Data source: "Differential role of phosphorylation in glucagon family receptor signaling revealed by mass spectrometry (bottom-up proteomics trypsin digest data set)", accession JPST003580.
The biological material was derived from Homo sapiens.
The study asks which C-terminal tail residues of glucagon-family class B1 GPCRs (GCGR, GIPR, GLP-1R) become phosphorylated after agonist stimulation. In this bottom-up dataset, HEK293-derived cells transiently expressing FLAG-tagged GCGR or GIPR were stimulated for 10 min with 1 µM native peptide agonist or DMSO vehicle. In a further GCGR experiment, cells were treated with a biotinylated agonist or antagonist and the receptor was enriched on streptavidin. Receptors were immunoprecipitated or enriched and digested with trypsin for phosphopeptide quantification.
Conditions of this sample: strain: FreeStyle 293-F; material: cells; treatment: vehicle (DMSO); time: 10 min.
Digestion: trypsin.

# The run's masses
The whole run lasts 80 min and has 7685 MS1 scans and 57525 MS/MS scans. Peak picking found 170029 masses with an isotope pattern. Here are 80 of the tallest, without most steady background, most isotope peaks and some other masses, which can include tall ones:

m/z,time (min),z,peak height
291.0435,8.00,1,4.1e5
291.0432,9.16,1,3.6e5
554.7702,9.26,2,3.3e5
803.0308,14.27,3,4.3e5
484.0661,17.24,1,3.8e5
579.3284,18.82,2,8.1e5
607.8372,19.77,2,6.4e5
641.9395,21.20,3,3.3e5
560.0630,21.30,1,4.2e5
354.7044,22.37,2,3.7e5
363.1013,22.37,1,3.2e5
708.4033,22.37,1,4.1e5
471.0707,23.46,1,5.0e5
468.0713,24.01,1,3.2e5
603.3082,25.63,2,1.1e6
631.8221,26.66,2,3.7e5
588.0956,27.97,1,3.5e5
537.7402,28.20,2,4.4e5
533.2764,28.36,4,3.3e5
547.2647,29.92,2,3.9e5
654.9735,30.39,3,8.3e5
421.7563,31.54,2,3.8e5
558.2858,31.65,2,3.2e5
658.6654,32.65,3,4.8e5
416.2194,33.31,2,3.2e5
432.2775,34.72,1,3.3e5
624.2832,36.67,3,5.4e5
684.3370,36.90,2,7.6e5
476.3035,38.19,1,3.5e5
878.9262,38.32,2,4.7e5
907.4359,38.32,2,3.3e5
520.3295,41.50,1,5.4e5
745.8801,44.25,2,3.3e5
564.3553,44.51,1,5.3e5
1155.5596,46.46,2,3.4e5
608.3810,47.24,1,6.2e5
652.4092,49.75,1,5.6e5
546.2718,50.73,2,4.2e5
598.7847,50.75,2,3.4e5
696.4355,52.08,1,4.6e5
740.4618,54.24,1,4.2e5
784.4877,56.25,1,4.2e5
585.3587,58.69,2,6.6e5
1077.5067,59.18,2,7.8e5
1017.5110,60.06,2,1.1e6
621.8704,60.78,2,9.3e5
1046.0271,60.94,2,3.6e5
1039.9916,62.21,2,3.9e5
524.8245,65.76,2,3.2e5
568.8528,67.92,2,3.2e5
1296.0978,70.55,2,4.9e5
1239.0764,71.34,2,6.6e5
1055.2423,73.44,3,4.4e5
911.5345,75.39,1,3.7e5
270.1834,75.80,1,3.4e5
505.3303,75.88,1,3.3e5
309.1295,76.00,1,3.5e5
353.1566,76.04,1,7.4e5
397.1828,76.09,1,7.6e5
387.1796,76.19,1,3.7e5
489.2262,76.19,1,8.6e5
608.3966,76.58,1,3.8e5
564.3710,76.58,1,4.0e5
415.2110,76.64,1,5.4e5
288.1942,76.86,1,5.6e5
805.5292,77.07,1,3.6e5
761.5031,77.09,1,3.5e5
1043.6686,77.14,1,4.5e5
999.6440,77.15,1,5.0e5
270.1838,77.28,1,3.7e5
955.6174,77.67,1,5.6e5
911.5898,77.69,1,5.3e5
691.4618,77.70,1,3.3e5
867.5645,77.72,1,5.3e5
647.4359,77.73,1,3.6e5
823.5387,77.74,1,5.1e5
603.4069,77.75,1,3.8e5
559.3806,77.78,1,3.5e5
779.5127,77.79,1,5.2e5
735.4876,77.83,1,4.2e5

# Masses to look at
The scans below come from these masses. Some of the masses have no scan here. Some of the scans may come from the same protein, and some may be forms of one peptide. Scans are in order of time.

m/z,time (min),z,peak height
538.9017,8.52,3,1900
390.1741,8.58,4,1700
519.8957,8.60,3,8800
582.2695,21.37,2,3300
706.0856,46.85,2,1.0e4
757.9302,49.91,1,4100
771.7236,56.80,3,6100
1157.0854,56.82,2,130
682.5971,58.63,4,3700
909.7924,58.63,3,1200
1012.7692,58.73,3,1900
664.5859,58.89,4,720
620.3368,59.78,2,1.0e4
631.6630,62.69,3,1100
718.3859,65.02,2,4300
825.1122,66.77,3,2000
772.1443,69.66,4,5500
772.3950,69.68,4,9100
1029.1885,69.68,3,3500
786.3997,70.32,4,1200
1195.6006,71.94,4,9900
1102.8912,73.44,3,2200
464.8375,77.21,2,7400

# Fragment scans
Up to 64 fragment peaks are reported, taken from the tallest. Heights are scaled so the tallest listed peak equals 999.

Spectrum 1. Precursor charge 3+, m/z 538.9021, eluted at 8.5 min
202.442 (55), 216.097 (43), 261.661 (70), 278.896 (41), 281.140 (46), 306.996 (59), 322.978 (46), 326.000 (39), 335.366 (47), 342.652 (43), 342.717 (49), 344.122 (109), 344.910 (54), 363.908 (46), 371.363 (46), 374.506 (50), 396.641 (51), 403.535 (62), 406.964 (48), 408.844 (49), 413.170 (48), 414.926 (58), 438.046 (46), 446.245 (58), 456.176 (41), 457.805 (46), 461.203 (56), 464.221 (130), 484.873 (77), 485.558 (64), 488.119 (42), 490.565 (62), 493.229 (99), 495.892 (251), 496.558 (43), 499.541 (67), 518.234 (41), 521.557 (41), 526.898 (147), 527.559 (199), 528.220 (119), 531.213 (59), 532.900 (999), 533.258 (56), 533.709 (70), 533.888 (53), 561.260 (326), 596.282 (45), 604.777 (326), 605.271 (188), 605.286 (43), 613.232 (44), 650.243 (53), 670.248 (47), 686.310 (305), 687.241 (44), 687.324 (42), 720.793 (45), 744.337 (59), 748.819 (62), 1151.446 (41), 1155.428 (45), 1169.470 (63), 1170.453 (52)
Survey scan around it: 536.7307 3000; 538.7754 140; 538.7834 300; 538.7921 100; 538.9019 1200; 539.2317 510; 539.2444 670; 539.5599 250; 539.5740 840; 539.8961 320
Potential peptides:
1. ENYSH(+57.02)HTQDDRR (confidence 0.70)
2. something else (confidence 0.30)
Protein: TATA-binding protein-associated factor 2N (TAF15, Q92804), if the peptide is right
Identified fragments:
mz,ion
446.25,y3
281.14,y4^2
464.22,y7^2
561.26,y8^2
604.78,y9^2
686.31,y10^2
495.89,y11^3
413.17,b6^2
720.79,b11^2
670.25,b5-H2O
1151.45,b9-H2O
216.10,a2
532.90,parent-H2O^3

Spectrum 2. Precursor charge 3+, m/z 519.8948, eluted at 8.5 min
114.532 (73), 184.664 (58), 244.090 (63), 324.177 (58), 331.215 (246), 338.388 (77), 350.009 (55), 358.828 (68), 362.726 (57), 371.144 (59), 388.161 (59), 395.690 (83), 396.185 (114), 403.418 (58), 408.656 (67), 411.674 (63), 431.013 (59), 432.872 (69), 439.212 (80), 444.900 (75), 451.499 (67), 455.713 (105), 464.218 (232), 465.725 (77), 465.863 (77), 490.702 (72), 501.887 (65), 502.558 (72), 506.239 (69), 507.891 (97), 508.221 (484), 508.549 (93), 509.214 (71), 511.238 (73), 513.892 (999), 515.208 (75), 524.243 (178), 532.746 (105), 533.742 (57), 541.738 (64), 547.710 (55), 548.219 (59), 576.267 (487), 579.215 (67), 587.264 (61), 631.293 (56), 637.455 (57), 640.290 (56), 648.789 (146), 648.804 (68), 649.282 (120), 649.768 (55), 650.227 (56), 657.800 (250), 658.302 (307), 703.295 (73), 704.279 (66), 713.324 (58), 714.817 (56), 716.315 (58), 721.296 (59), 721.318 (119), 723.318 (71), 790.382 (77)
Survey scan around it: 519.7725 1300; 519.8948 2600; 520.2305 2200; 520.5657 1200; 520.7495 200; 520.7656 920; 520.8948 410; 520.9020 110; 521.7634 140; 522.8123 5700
Potential peptides:
1. ENYSHHTQDDRR (confidence 0.99)
Protein: TATA-binding protein-associated factor 2N (TAF15, Q92804)
Identified fragments:
mz,ion
331.22,y2
790.38,y6
395.69,y6^2
464.22,y7^2
532.75,y8^2
576.27,y9^2
657.80,y10^2
714.82,y11^2
244.09,b2
455.71,y7-NH3^2
524.24,y8-NH3^2
648.79,y10-H2O^2
649.28,y10-NH3^2
547.71,b9-H2O^2
513.89,parent-H2O^3
388.16,int(YSH)
658.30,y10^2+i

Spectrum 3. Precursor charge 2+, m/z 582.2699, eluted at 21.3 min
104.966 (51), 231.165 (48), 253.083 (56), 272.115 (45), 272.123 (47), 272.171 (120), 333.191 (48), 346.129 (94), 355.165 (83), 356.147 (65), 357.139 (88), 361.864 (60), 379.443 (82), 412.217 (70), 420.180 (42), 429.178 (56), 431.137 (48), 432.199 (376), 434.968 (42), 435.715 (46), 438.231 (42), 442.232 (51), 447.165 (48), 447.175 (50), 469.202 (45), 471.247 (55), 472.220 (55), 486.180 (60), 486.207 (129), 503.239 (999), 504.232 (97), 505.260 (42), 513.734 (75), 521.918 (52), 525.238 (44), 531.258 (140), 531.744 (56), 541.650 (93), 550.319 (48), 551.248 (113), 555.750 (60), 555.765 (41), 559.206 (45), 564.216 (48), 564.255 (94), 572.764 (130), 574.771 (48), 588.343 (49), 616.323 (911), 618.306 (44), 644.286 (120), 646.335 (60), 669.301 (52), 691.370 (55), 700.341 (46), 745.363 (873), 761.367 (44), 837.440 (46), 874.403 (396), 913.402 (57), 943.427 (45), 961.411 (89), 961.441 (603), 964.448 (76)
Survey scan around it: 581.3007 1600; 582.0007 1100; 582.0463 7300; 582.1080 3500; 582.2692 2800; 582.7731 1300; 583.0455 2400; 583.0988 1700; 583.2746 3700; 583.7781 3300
Potential peptides:
1. TTSEELAC(+57.02)PR (confidence 0.99)
Protein: Exportin-6 (XPO6, Q96QU8)
Identified fragments:
mz,ion
272.17,y2
432.20,y3
503.24,y4
616.32,y5
745.36,y6
874.40,y7
961.44,y8
531.74,y9^2
486.21,y4-NH3
943.43,y8-H2O
472.22,y8-H2O^2
272.12,b3-H2O

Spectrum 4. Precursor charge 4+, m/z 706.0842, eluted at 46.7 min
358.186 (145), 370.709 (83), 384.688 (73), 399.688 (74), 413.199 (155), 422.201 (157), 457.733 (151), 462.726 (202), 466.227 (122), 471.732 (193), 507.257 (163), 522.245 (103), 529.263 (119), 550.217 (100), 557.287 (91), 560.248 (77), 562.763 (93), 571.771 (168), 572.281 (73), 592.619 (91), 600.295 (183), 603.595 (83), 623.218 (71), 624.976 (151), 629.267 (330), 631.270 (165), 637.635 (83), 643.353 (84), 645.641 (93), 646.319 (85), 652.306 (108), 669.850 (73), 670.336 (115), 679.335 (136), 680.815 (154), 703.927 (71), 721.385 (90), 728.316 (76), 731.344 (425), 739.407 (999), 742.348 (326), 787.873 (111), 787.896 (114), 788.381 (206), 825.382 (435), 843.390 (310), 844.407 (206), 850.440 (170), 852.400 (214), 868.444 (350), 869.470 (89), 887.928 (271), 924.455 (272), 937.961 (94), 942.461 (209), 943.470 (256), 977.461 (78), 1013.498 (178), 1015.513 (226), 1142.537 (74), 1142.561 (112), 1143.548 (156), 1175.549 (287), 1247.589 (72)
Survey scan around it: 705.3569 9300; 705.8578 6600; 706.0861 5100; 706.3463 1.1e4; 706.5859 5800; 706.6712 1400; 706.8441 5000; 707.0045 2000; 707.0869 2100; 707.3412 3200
Potential peptides:
1. AYHEQLTVAEITNAC(+57.02)FEPANQM(+57.02)VK (confidence 0.30)
2. AYHEQLTVAEITNAC(+57.02)FE(+57.02)PANQMVK (confidence 0.05)
3. something else (confidence 0.65)
Positional isomers that this scan does not fully resolve.
Protein: Tubulin alpha-1C chain (TUBA1C, Q9BQE3), if the peptide is right
Identified fragments for the first candidate:
mz,ion
629.27,b5
742.35,b6
843.39,b7
422.20,b7^2
942.46,b8
471.73,b8^2
1013.50,b9
507.26,b9^2
1142.54,b10
571.77,b10^2
825.38,b7-H2O
413.20,b7-H2O^2
924.46,b8-H2O
462.73,b8-H2O^2
562.76,b10-H2O^2
670.34,b12-NH3^2

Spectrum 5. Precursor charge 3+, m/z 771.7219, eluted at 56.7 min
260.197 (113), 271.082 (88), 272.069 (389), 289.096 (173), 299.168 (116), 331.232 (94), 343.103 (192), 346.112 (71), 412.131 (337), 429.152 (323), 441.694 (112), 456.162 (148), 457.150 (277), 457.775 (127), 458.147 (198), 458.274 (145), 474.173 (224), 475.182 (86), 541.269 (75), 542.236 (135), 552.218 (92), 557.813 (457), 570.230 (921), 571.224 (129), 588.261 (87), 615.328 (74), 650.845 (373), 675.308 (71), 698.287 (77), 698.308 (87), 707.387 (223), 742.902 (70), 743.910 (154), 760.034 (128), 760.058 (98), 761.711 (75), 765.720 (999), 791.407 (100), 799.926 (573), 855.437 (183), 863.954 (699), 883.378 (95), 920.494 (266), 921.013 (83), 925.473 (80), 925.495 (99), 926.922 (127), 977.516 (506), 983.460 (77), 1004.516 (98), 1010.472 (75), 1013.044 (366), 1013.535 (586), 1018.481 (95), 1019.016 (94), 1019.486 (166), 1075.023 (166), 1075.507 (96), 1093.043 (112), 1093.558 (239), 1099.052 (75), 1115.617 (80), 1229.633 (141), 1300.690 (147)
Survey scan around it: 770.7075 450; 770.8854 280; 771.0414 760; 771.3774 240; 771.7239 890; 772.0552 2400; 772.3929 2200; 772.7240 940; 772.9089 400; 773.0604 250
Potential peptides:
1. QC(+57.02)ANLQNAIADAEQRGELALK (confidence 0.99)
Protein: Keratin, type II cytoskeletal 5 (KRT5, P13647) (or a close relative), a common contaminant
Identified fragments:
mz,ion
260.20,y2
331.23,y3
457.78,y8^2
557.81,y10^2
1229.63,y11
615.33,y11^2
1300.69,y12
650.85,y12^2
707.39,y13^2
742.90,y14^2
799.93,y15^2
863.95,y16^2
920.49,y17^2
977.52,y18^2
1013.04,y19^2
1093.04,y20^2
289.10,b2
474.17,b4
791.41,y15-NH3^2
855.44,y16-NH3^2
1004.52,y19-NH3^2
271.08,b2-H2O
272.07,b2-NH3
343.10,b3-NH3
456.16,b4-H2O
457.15,b4-NH3
570.23,b5-NH3
698.29,b6-NH3
883.38,b8-NH3
926.92,b17-NH3^2
983.46,b18-NH3^2
1018.48,b19-H2O^2
1075.02,b20-H2O^2
1075.51,b20-NH3^2
765.72,parent-H2O^3
299.17,int(ANL)
458.27,y8^2+i

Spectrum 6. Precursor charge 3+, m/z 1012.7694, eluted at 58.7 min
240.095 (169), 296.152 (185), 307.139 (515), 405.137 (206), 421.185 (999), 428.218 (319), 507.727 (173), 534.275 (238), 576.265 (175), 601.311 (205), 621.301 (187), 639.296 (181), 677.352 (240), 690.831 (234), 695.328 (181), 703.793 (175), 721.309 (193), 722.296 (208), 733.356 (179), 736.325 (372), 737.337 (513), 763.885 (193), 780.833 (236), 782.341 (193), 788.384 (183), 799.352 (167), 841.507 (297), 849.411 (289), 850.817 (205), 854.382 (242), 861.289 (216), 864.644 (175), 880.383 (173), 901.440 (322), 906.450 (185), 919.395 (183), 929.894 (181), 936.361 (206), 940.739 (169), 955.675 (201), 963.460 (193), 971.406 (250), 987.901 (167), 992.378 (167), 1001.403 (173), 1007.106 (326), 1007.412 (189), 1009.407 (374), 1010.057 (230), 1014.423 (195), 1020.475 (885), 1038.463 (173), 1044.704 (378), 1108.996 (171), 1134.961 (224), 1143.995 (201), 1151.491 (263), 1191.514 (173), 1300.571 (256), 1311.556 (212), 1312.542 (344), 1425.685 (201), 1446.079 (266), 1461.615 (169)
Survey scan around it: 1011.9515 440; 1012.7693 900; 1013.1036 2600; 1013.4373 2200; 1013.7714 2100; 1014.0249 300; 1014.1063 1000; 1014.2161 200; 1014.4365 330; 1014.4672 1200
Potential peptides:
1. TDTKPVQMMNMEATFC(+57.02)MGNIDSINC(+57.02)K (confidence 0.90)
Protein: Serpin B5 (SERPINB5, P36952)
Identified fragments:
mz,ion
307.14,y2
421.19,y3
534.28,y4
621.30,y5
736.33,y6
849.41,y7
963.46,y8
1020.48,y9
576.27,y10^2
1311.56,y11
880.38,y15^2
901.44,b8
639.30,b11^2
721.31,y12-NH3^2
428.22,b4-H2O
780.83,b14-H2O^2
854.38,b15-H2O^2
1007.11,parent-NH3^3

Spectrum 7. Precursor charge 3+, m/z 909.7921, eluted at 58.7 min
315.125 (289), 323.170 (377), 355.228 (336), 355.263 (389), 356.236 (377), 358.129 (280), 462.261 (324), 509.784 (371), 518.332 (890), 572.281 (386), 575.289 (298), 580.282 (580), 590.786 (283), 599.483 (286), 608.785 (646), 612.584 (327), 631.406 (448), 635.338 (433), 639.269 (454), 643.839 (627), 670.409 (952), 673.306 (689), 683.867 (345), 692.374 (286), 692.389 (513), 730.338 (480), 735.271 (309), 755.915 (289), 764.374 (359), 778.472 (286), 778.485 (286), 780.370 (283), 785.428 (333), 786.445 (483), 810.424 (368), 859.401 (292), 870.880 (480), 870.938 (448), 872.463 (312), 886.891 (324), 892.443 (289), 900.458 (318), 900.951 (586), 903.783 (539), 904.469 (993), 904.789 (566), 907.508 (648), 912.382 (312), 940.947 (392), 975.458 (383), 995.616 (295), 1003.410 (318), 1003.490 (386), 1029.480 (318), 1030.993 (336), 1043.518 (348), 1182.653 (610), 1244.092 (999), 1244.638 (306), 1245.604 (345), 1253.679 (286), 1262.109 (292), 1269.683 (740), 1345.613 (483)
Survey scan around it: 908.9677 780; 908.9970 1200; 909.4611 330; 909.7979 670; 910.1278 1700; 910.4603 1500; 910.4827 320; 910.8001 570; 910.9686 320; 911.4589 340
Potential peptides:
1. KLISEVDSDGDGEISFQEFLTAAKK (confidence 0.99)
Protein: Calmodulin-like protein 5 (CALML5, Q9NZT1), a common contaminant
Identified fragments:
mz,ion
518.33,y5
631.41,y6
778.49,y7
907.51,y8
1182.65,y10
1269.68,y11
635.34,y11^2
870.94,y16^2
1029.48,y19^2
355.26,b3
670.41,b6
785.43,b7
872.46,b8
580.28,b11^2
608.79,b12^2
1345.61,b13
673.31,b13^2
975.46,b18^2
509.78,y9-NH3^2
764.37,b15-H2O^2
903.78,parent-H2O^3

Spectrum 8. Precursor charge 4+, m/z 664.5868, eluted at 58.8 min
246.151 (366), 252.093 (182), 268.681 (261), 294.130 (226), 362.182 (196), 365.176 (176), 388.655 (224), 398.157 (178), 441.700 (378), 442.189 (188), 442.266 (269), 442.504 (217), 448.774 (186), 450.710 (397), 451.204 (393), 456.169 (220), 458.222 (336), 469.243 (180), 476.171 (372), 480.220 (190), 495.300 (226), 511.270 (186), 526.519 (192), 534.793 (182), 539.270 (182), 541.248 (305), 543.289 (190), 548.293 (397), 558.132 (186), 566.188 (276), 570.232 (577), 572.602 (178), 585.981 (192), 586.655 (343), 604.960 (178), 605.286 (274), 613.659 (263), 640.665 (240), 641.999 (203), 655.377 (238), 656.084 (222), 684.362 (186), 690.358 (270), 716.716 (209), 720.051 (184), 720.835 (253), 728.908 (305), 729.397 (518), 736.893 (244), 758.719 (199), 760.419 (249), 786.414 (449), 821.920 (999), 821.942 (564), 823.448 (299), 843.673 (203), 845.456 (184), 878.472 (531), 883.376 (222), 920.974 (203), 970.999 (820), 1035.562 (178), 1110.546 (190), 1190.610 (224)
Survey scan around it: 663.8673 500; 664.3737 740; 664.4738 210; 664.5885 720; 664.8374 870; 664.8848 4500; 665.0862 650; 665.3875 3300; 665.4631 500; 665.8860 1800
Relative to scan 5, the neutral mass is about 342.17 Da heavier. Moved by the same mass, divided by the ion's charge: that scan's y10^2 to 728.91 (y13^2 here), y11^2 to 786.41 (y14^2 here), y12^2 to 821.92 (y15^2 here), y13^2 to 878.47 (y16^2 here), y15^2 to 971.00 (y18^2 here).
Potential peptides:
1. QC(+57.02)ANLQNAIADAEQRGELALKDAR (confidence 0.90)
Protein: Keratin, type II cytoskeletal 5 (KRT5, P13647) (or a close relative), a common contaminant
Identified fragments:
mz,ion
246.15,y2
728.91,y13^2
786.41,y14^2
821.92,y15^2
548.29,y15^3
878.47,y16^2
585.98,y16^3
971.00,y18^2
690.36,y19^3
655.38,y6-H2O
684.36,y12-H2O^2
456.17,b4-H2O
570.23,b5-NH3
883.38,b8-NH3

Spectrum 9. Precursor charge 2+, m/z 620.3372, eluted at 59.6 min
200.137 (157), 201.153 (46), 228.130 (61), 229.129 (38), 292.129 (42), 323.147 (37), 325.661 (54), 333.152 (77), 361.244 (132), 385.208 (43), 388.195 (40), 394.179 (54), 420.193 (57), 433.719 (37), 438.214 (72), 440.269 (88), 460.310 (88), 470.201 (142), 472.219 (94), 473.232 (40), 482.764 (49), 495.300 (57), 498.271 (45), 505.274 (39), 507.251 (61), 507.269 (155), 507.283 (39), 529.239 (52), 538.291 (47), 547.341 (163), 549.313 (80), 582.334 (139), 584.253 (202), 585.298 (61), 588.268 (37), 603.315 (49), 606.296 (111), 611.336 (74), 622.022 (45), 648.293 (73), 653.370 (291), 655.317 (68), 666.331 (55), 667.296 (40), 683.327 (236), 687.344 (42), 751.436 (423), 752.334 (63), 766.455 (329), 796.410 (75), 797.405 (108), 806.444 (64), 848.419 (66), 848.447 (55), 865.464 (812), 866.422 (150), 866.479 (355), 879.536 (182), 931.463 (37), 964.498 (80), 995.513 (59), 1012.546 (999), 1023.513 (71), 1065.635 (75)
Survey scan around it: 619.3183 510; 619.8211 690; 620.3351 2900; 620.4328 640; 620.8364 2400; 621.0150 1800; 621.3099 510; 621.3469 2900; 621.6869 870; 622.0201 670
Potential peptides:
1. (+57.02)-GIFNGFSVTLK (confidence 0.50)
2. something else (confidence 0.50)
Protein: Isoform B of Solute carrier family 25 member 3 (SLC25A3, Q00325-2) (or a close relative), if the peptide is right
Identified fragments:
mz,ion
361.24,y3
460.31,y4
547.34,y5
751.44,y7
865.46,y8
1012.55,y9
228.13,b2
848.45,y8-NH3
995.51,y9-NH3
498.27,y9-NH3^2
472.22,b4-NH3
529.24,b5-NH3
200.14,a2
611.34,parent-H2O^2
292.13,int(GFS)

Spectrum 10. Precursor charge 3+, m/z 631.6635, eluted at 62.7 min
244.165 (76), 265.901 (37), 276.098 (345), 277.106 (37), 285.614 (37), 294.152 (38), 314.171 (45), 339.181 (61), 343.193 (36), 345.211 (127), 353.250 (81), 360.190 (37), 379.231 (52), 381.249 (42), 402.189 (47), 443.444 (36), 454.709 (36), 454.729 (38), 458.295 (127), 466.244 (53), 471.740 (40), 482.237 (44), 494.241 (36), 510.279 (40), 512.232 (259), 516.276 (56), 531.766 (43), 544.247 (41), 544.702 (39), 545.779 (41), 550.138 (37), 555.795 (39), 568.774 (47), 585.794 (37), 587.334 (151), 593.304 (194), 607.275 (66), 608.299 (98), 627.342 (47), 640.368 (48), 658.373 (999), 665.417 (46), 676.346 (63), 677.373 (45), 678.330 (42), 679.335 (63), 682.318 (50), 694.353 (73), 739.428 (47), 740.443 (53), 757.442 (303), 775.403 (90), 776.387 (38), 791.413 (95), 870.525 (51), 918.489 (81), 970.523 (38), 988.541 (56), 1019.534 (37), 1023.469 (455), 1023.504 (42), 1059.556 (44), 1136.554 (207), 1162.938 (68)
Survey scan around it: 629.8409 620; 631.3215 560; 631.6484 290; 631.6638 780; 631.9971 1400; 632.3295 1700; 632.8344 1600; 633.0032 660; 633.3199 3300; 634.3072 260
Potential peptides:
1. GLEH(+57.02)VTVDDLVAEITPK (confidence 0.30)
2. (+57.02)-GLEHVTVDDLVAEITPK (confidence 0.30)
3. GLE(+57.02)HVTVDDLVAEITPK (confidence 0.05)
4. something else (confidence 0.35)
Positional isomers that this scan does not fully resolve.
Protein: Transcription and mRNA export factor ENY2 (ENY2, Q9NPA8), if the peptide is right
Identified fragments for the first candidate:
mz,ion
244.17,y2
345.21,y3
458.30,y4
587.33,y5
658.37,y6
757.44,y7
379.23,y7^2
870.53,y8
918.49,y16^2
494.24,b4
593.30,b5
694.35,b6
454.73,b8^2
1023.47,b9
512.23,b9^2
1136.55,b10
568.77,b10^2
640.37,y6-H2O
739.43,y7-H2O
676.35,b6-H2O
775.40,b7-H2O
314.17,int(AEI)

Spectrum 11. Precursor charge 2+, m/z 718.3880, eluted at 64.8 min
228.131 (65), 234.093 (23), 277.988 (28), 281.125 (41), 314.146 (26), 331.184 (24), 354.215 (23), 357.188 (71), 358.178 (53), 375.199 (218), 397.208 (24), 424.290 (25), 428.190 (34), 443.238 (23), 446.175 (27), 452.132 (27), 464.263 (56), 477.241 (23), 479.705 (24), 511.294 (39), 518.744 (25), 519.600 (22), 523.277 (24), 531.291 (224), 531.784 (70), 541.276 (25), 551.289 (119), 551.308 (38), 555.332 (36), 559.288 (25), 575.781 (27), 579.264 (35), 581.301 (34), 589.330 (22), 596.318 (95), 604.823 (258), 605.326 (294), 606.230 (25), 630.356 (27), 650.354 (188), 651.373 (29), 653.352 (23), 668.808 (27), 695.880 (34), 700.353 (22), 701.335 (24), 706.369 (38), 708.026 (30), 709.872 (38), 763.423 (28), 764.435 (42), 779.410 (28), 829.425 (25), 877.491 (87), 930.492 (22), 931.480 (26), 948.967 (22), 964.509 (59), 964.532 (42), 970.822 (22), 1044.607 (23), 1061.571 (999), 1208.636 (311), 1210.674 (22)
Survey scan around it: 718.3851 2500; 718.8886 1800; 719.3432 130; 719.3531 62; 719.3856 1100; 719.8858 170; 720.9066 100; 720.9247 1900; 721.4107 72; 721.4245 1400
Potential peptides:
1. NIFPSNLVSAAFR (confidence 0.99)
Protein: Neutral amino acid transporter B(0) (SLC1A5, Q15758)
Identified fragments:
mz,ion
464.26,y4
551.29,y5
650.35,y6
877.49,y8
964.53,y9
1061.57,y10
531.29,y10^2
1208.64,y11
604.82,y11^2
228.13,b2
375.20,b3
559.29,b5
596.32,y11-NH3^2
357.19,b3-H2O
358.18,b3-NH3
541.28,b5-H2O
709.87,parent-NH3^2
605.33,y11^2+i

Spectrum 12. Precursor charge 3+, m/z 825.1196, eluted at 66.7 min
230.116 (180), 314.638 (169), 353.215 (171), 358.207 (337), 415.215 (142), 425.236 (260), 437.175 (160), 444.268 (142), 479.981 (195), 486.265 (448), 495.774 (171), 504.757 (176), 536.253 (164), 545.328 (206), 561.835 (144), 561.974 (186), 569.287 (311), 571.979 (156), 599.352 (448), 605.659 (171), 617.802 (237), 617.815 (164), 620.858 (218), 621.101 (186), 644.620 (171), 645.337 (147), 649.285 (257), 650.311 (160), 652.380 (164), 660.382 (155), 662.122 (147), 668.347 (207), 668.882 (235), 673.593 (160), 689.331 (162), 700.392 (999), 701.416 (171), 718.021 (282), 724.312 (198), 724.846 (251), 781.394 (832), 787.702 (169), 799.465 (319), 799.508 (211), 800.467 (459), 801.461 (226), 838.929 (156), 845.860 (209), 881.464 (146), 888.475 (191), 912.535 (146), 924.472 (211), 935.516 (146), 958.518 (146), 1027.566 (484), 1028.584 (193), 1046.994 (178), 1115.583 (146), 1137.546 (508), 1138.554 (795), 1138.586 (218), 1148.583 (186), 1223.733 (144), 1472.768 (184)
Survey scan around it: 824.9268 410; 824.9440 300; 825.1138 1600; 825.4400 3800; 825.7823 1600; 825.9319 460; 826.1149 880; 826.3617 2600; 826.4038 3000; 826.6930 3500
Potential peptides:
1. LFPHEVADVEPVLDLVTIQNPK (confidence 0.99)
Protein: Tubulin-specific chaperone D (TBCD, Q9BTW9)
Identified fragments:
mz,ion
486.27,y4
599.35,y5
700.39,y6
799.47,y7
912.54,y8
1027.57,y9
668.88,y12^2
358.21,b3
504.76,b9^2
1137.55,b10
569.29,b10^2
617.82,b11^2
781.39,b14^2
1115.58,b20^2
561.84,y10-H2O^2
660.38,y12-NH3^2
425.24,int(VEPV)
649.29,int(PHEVAD)

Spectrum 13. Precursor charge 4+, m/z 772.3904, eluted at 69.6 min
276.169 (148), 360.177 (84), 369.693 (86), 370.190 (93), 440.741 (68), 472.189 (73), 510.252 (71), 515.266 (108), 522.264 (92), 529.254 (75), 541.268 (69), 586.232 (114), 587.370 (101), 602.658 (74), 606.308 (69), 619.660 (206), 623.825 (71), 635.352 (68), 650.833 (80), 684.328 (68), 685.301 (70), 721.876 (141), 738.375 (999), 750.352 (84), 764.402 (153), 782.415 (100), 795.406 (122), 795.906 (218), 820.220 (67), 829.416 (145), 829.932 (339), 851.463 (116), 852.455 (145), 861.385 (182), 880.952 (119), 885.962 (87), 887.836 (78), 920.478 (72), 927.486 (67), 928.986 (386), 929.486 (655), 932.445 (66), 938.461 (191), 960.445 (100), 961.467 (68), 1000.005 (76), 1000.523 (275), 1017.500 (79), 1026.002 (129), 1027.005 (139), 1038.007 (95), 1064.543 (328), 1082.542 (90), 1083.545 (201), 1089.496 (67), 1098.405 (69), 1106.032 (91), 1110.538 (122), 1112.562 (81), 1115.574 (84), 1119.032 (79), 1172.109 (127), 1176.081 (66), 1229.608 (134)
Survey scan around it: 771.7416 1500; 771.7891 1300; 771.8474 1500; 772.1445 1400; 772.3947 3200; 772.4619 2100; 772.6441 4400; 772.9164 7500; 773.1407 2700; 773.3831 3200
Potential peptides:
1. EAALHIFWNFPGIFGNQQQHYLDVIK at M+1 (confidence 0.35)
2. EAALHIFWNFPGIFGN(+0.98)QQQHYLDVIK (confidence 0.15)
3. EAALHIFWNFPGIFGNQQ(+0.98)QHYLDVIK (confidence 0.05)
4. something else (confidence 0.45)
Protein: Importin-5 (IPO5, O00410), if the peptide is right
Identified fragments for the first candidate:
mz,ion
587.37,y5
721.88,y12^2
795.41,y13^2
928.99,y16^2
619.66,y16^3
522.26,b5
635.35,b6
782.42,b7
1082.54,b9
1229.61,b10
920.48,y16-NH3^2
764.40,b7-H2O
1064.54,b9-H2O
606.31,b10-H2O^2
1027.01,b18-H2O^2
795.91,y13^2+i
929.49,y16^2+i
1083.55,b9+i

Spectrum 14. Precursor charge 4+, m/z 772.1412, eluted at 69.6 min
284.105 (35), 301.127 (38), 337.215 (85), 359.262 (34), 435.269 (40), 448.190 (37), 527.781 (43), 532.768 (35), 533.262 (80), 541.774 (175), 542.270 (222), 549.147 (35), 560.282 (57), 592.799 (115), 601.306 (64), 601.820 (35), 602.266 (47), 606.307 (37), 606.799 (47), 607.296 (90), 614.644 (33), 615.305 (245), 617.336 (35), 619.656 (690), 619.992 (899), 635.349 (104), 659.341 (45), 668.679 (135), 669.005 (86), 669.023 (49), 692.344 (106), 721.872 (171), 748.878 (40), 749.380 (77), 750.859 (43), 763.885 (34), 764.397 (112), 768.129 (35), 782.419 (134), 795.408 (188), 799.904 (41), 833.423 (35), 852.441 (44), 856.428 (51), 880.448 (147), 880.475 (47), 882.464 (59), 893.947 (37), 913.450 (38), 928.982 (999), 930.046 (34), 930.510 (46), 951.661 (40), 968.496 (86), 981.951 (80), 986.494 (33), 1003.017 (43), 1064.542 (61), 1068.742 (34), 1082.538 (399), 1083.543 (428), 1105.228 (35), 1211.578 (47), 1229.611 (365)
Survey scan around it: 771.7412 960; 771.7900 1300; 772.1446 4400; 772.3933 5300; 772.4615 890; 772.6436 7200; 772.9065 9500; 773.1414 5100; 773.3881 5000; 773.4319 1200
Potential peptides:
1. EAALHIFWNFPGIFGNQQQHYLDVIK (confidence 0.90)
Protein: Importin-5 (IPO5, O00410)
Identified fragments:
mz,ion
359.26,y3
721.87,y12^2
795.41,y13^2
880.45,y15^2
928.98,y16^2
619.66,y16^3
668.68,y17^3
635.35,b6
782.42,b7
968.50,b8
1082.54,b9
541.77,b9^2
1229.61,b10
615.31,b10^2
692.34,b12^2
748.88,b13^2
617.34,b6-H2O
764.40,b7-H2O
1064.54,b9-H2O
532.77,b9-H2O^2
533.26,b9-NH3^2
1211.58,b10-H2O
606.31,b10-H2O^2
606.80,b10-NH3^2
301.13,int(WN)
435.27,int(ALHI)
542.27,int(QHYL)
619.99,y16^3+i
1083.54,b9+i

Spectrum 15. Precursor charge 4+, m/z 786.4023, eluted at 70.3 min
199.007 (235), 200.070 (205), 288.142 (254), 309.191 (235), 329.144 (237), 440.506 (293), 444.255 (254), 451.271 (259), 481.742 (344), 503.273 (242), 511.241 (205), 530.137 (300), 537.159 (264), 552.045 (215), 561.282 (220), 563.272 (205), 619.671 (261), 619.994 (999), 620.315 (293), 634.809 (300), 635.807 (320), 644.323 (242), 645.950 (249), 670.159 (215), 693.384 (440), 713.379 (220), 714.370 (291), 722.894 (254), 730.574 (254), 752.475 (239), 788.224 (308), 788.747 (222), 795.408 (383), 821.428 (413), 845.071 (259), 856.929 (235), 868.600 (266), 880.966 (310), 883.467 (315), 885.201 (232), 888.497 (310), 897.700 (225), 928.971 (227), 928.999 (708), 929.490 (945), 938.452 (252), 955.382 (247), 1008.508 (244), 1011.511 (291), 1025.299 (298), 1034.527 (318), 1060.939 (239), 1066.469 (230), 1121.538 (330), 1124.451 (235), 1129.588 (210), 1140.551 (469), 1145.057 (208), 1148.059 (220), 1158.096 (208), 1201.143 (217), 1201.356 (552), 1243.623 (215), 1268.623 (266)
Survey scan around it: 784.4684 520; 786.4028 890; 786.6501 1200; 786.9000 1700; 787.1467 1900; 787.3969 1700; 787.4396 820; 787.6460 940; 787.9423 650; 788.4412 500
Potential peptides: unidentified

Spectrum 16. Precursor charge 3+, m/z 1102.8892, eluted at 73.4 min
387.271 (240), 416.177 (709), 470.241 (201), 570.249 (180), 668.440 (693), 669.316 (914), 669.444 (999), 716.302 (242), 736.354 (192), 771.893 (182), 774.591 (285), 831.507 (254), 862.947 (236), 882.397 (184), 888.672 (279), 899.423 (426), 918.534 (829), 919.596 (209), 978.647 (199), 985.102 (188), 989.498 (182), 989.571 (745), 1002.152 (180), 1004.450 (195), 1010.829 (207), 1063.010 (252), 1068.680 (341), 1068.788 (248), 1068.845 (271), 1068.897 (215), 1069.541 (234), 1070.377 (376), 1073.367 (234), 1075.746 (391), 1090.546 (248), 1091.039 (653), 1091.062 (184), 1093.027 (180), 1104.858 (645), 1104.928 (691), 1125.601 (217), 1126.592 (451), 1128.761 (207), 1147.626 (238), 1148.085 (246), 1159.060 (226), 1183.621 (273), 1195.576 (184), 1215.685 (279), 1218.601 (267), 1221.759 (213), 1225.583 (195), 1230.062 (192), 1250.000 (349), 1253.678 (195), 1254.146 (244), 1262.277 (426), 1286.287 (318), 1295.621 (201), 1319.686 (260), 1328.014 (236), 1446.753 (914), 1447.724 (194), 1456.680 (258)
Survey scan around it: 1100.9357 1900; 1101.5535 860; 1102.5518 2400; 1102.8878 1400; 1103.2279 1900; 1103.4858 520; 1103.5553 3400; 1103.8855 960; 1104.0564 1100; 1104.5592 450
Potential peptides:
1. DSVNPGVMVLLGC(+57.02)GALSSTC(+57.02)GQLASYPLALVR at M+1 (confidence 0.85)
2. something else (confidence 0.15)
Protein: Mitochondrial adenyl nucleotide antiporter SLC25A24 (SLC25A24, Q6NUK1)
Identified fragments:
mz,ion
387.27,y3
668.44,y6
831.51,y7
918.53,y8
989.57,y9
1091.04,y21^2
416.18,b4
570.25,b6
669.32,b7
899.42,b9
1125.60,b11
882.40,b9-NH3
669.44,y6+i

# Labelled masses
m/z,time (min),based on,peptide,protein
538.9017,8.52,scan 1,ENYSH(+57.02)HTQDDRR (uncertain),"TAF15, if the peptide is right"
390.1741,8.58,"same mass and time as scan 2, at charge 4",ENYSHHTQDDRR,TAF15
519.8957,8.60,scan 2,ENYSHHTQDDRR,TAF15
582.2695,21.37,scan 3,TTSEELAC(+57.02)PR,XPO6
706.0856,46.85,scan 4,AYHEQLTVAEITNAC(+57.02)FEPANQM(+57.02)VK (only a guess),"TUBA1C, if the peptide is right"
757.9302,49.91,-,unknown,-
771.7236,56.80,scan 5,QC(+57.02)ANLQNAIADAEQRGELALK,"KRT5 (or a close relative), a contaminant"
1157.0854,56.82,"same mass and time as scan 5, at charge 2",QC(+57.02)ANLQNAIADAEQRGELALK,"KRT5 (or a close relative), a contaminant"
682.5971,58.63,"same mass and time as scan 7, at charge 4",KLISEVDSDGDGEISFQEFLTAAKK,"CALML5, a contaminant"
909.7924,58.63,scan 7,KLISEVDSDGDGEISFQEFLTAAKK,"CALML5, a contaminant"
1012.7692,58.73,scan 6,TDTKPVQMMNMEATFC(+57.02)MGNIDSINC(+57.02)K,SERPINB5
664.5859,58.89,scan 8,QC(+57.02)ANLQNAIADAEQRGELALKDAR,"KRT5 (or a close relative), a contaminant"
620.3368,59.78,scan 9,(+57.02)-GIFNGFSVTLK (uncertain),"SLC25A3 (or a close relative), if the peptide is right"
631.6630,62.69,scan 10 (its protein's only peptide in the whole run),GLEH(+57.02)VTVDDLVAEITPK (only a guess),"ENY2, if the peptide is right (rests on one peptide)"
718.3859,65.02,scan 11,NIFPSNLVSAAFR,SLC1A5
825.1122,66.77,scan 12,LFPHEVADVEPVLDLVTIQNPK,TBCD
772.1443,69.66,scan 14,EAALHIFWNFPGIFGNQQQHYLDVIK,IPO5
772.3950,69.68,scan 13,EAALHIFWNFPGIFGNQQQHYLDVIK at M+1 (only a guess),"IPO5, if the peptide is right"
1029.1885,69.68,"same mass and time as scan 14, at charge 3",EAALHIFWNFPGIFGNQQQHYLDVIK,IPO5
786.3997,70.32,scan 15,unknown,-
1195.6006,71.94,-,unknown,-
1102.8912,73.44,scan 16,DSVNPGVMVLLGC(+57.02)GALSSTC(+57.02)GQLASYPLALVR at M+1,SLC25A24
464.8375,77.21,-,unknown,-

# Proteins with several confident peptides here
- Scans 5 and 8: 2 peptides of Keratin, type II cytoskeletal 5 (KRT5, P13647), a common contaminant. These scans cover residues 406-429 of its 590 residues.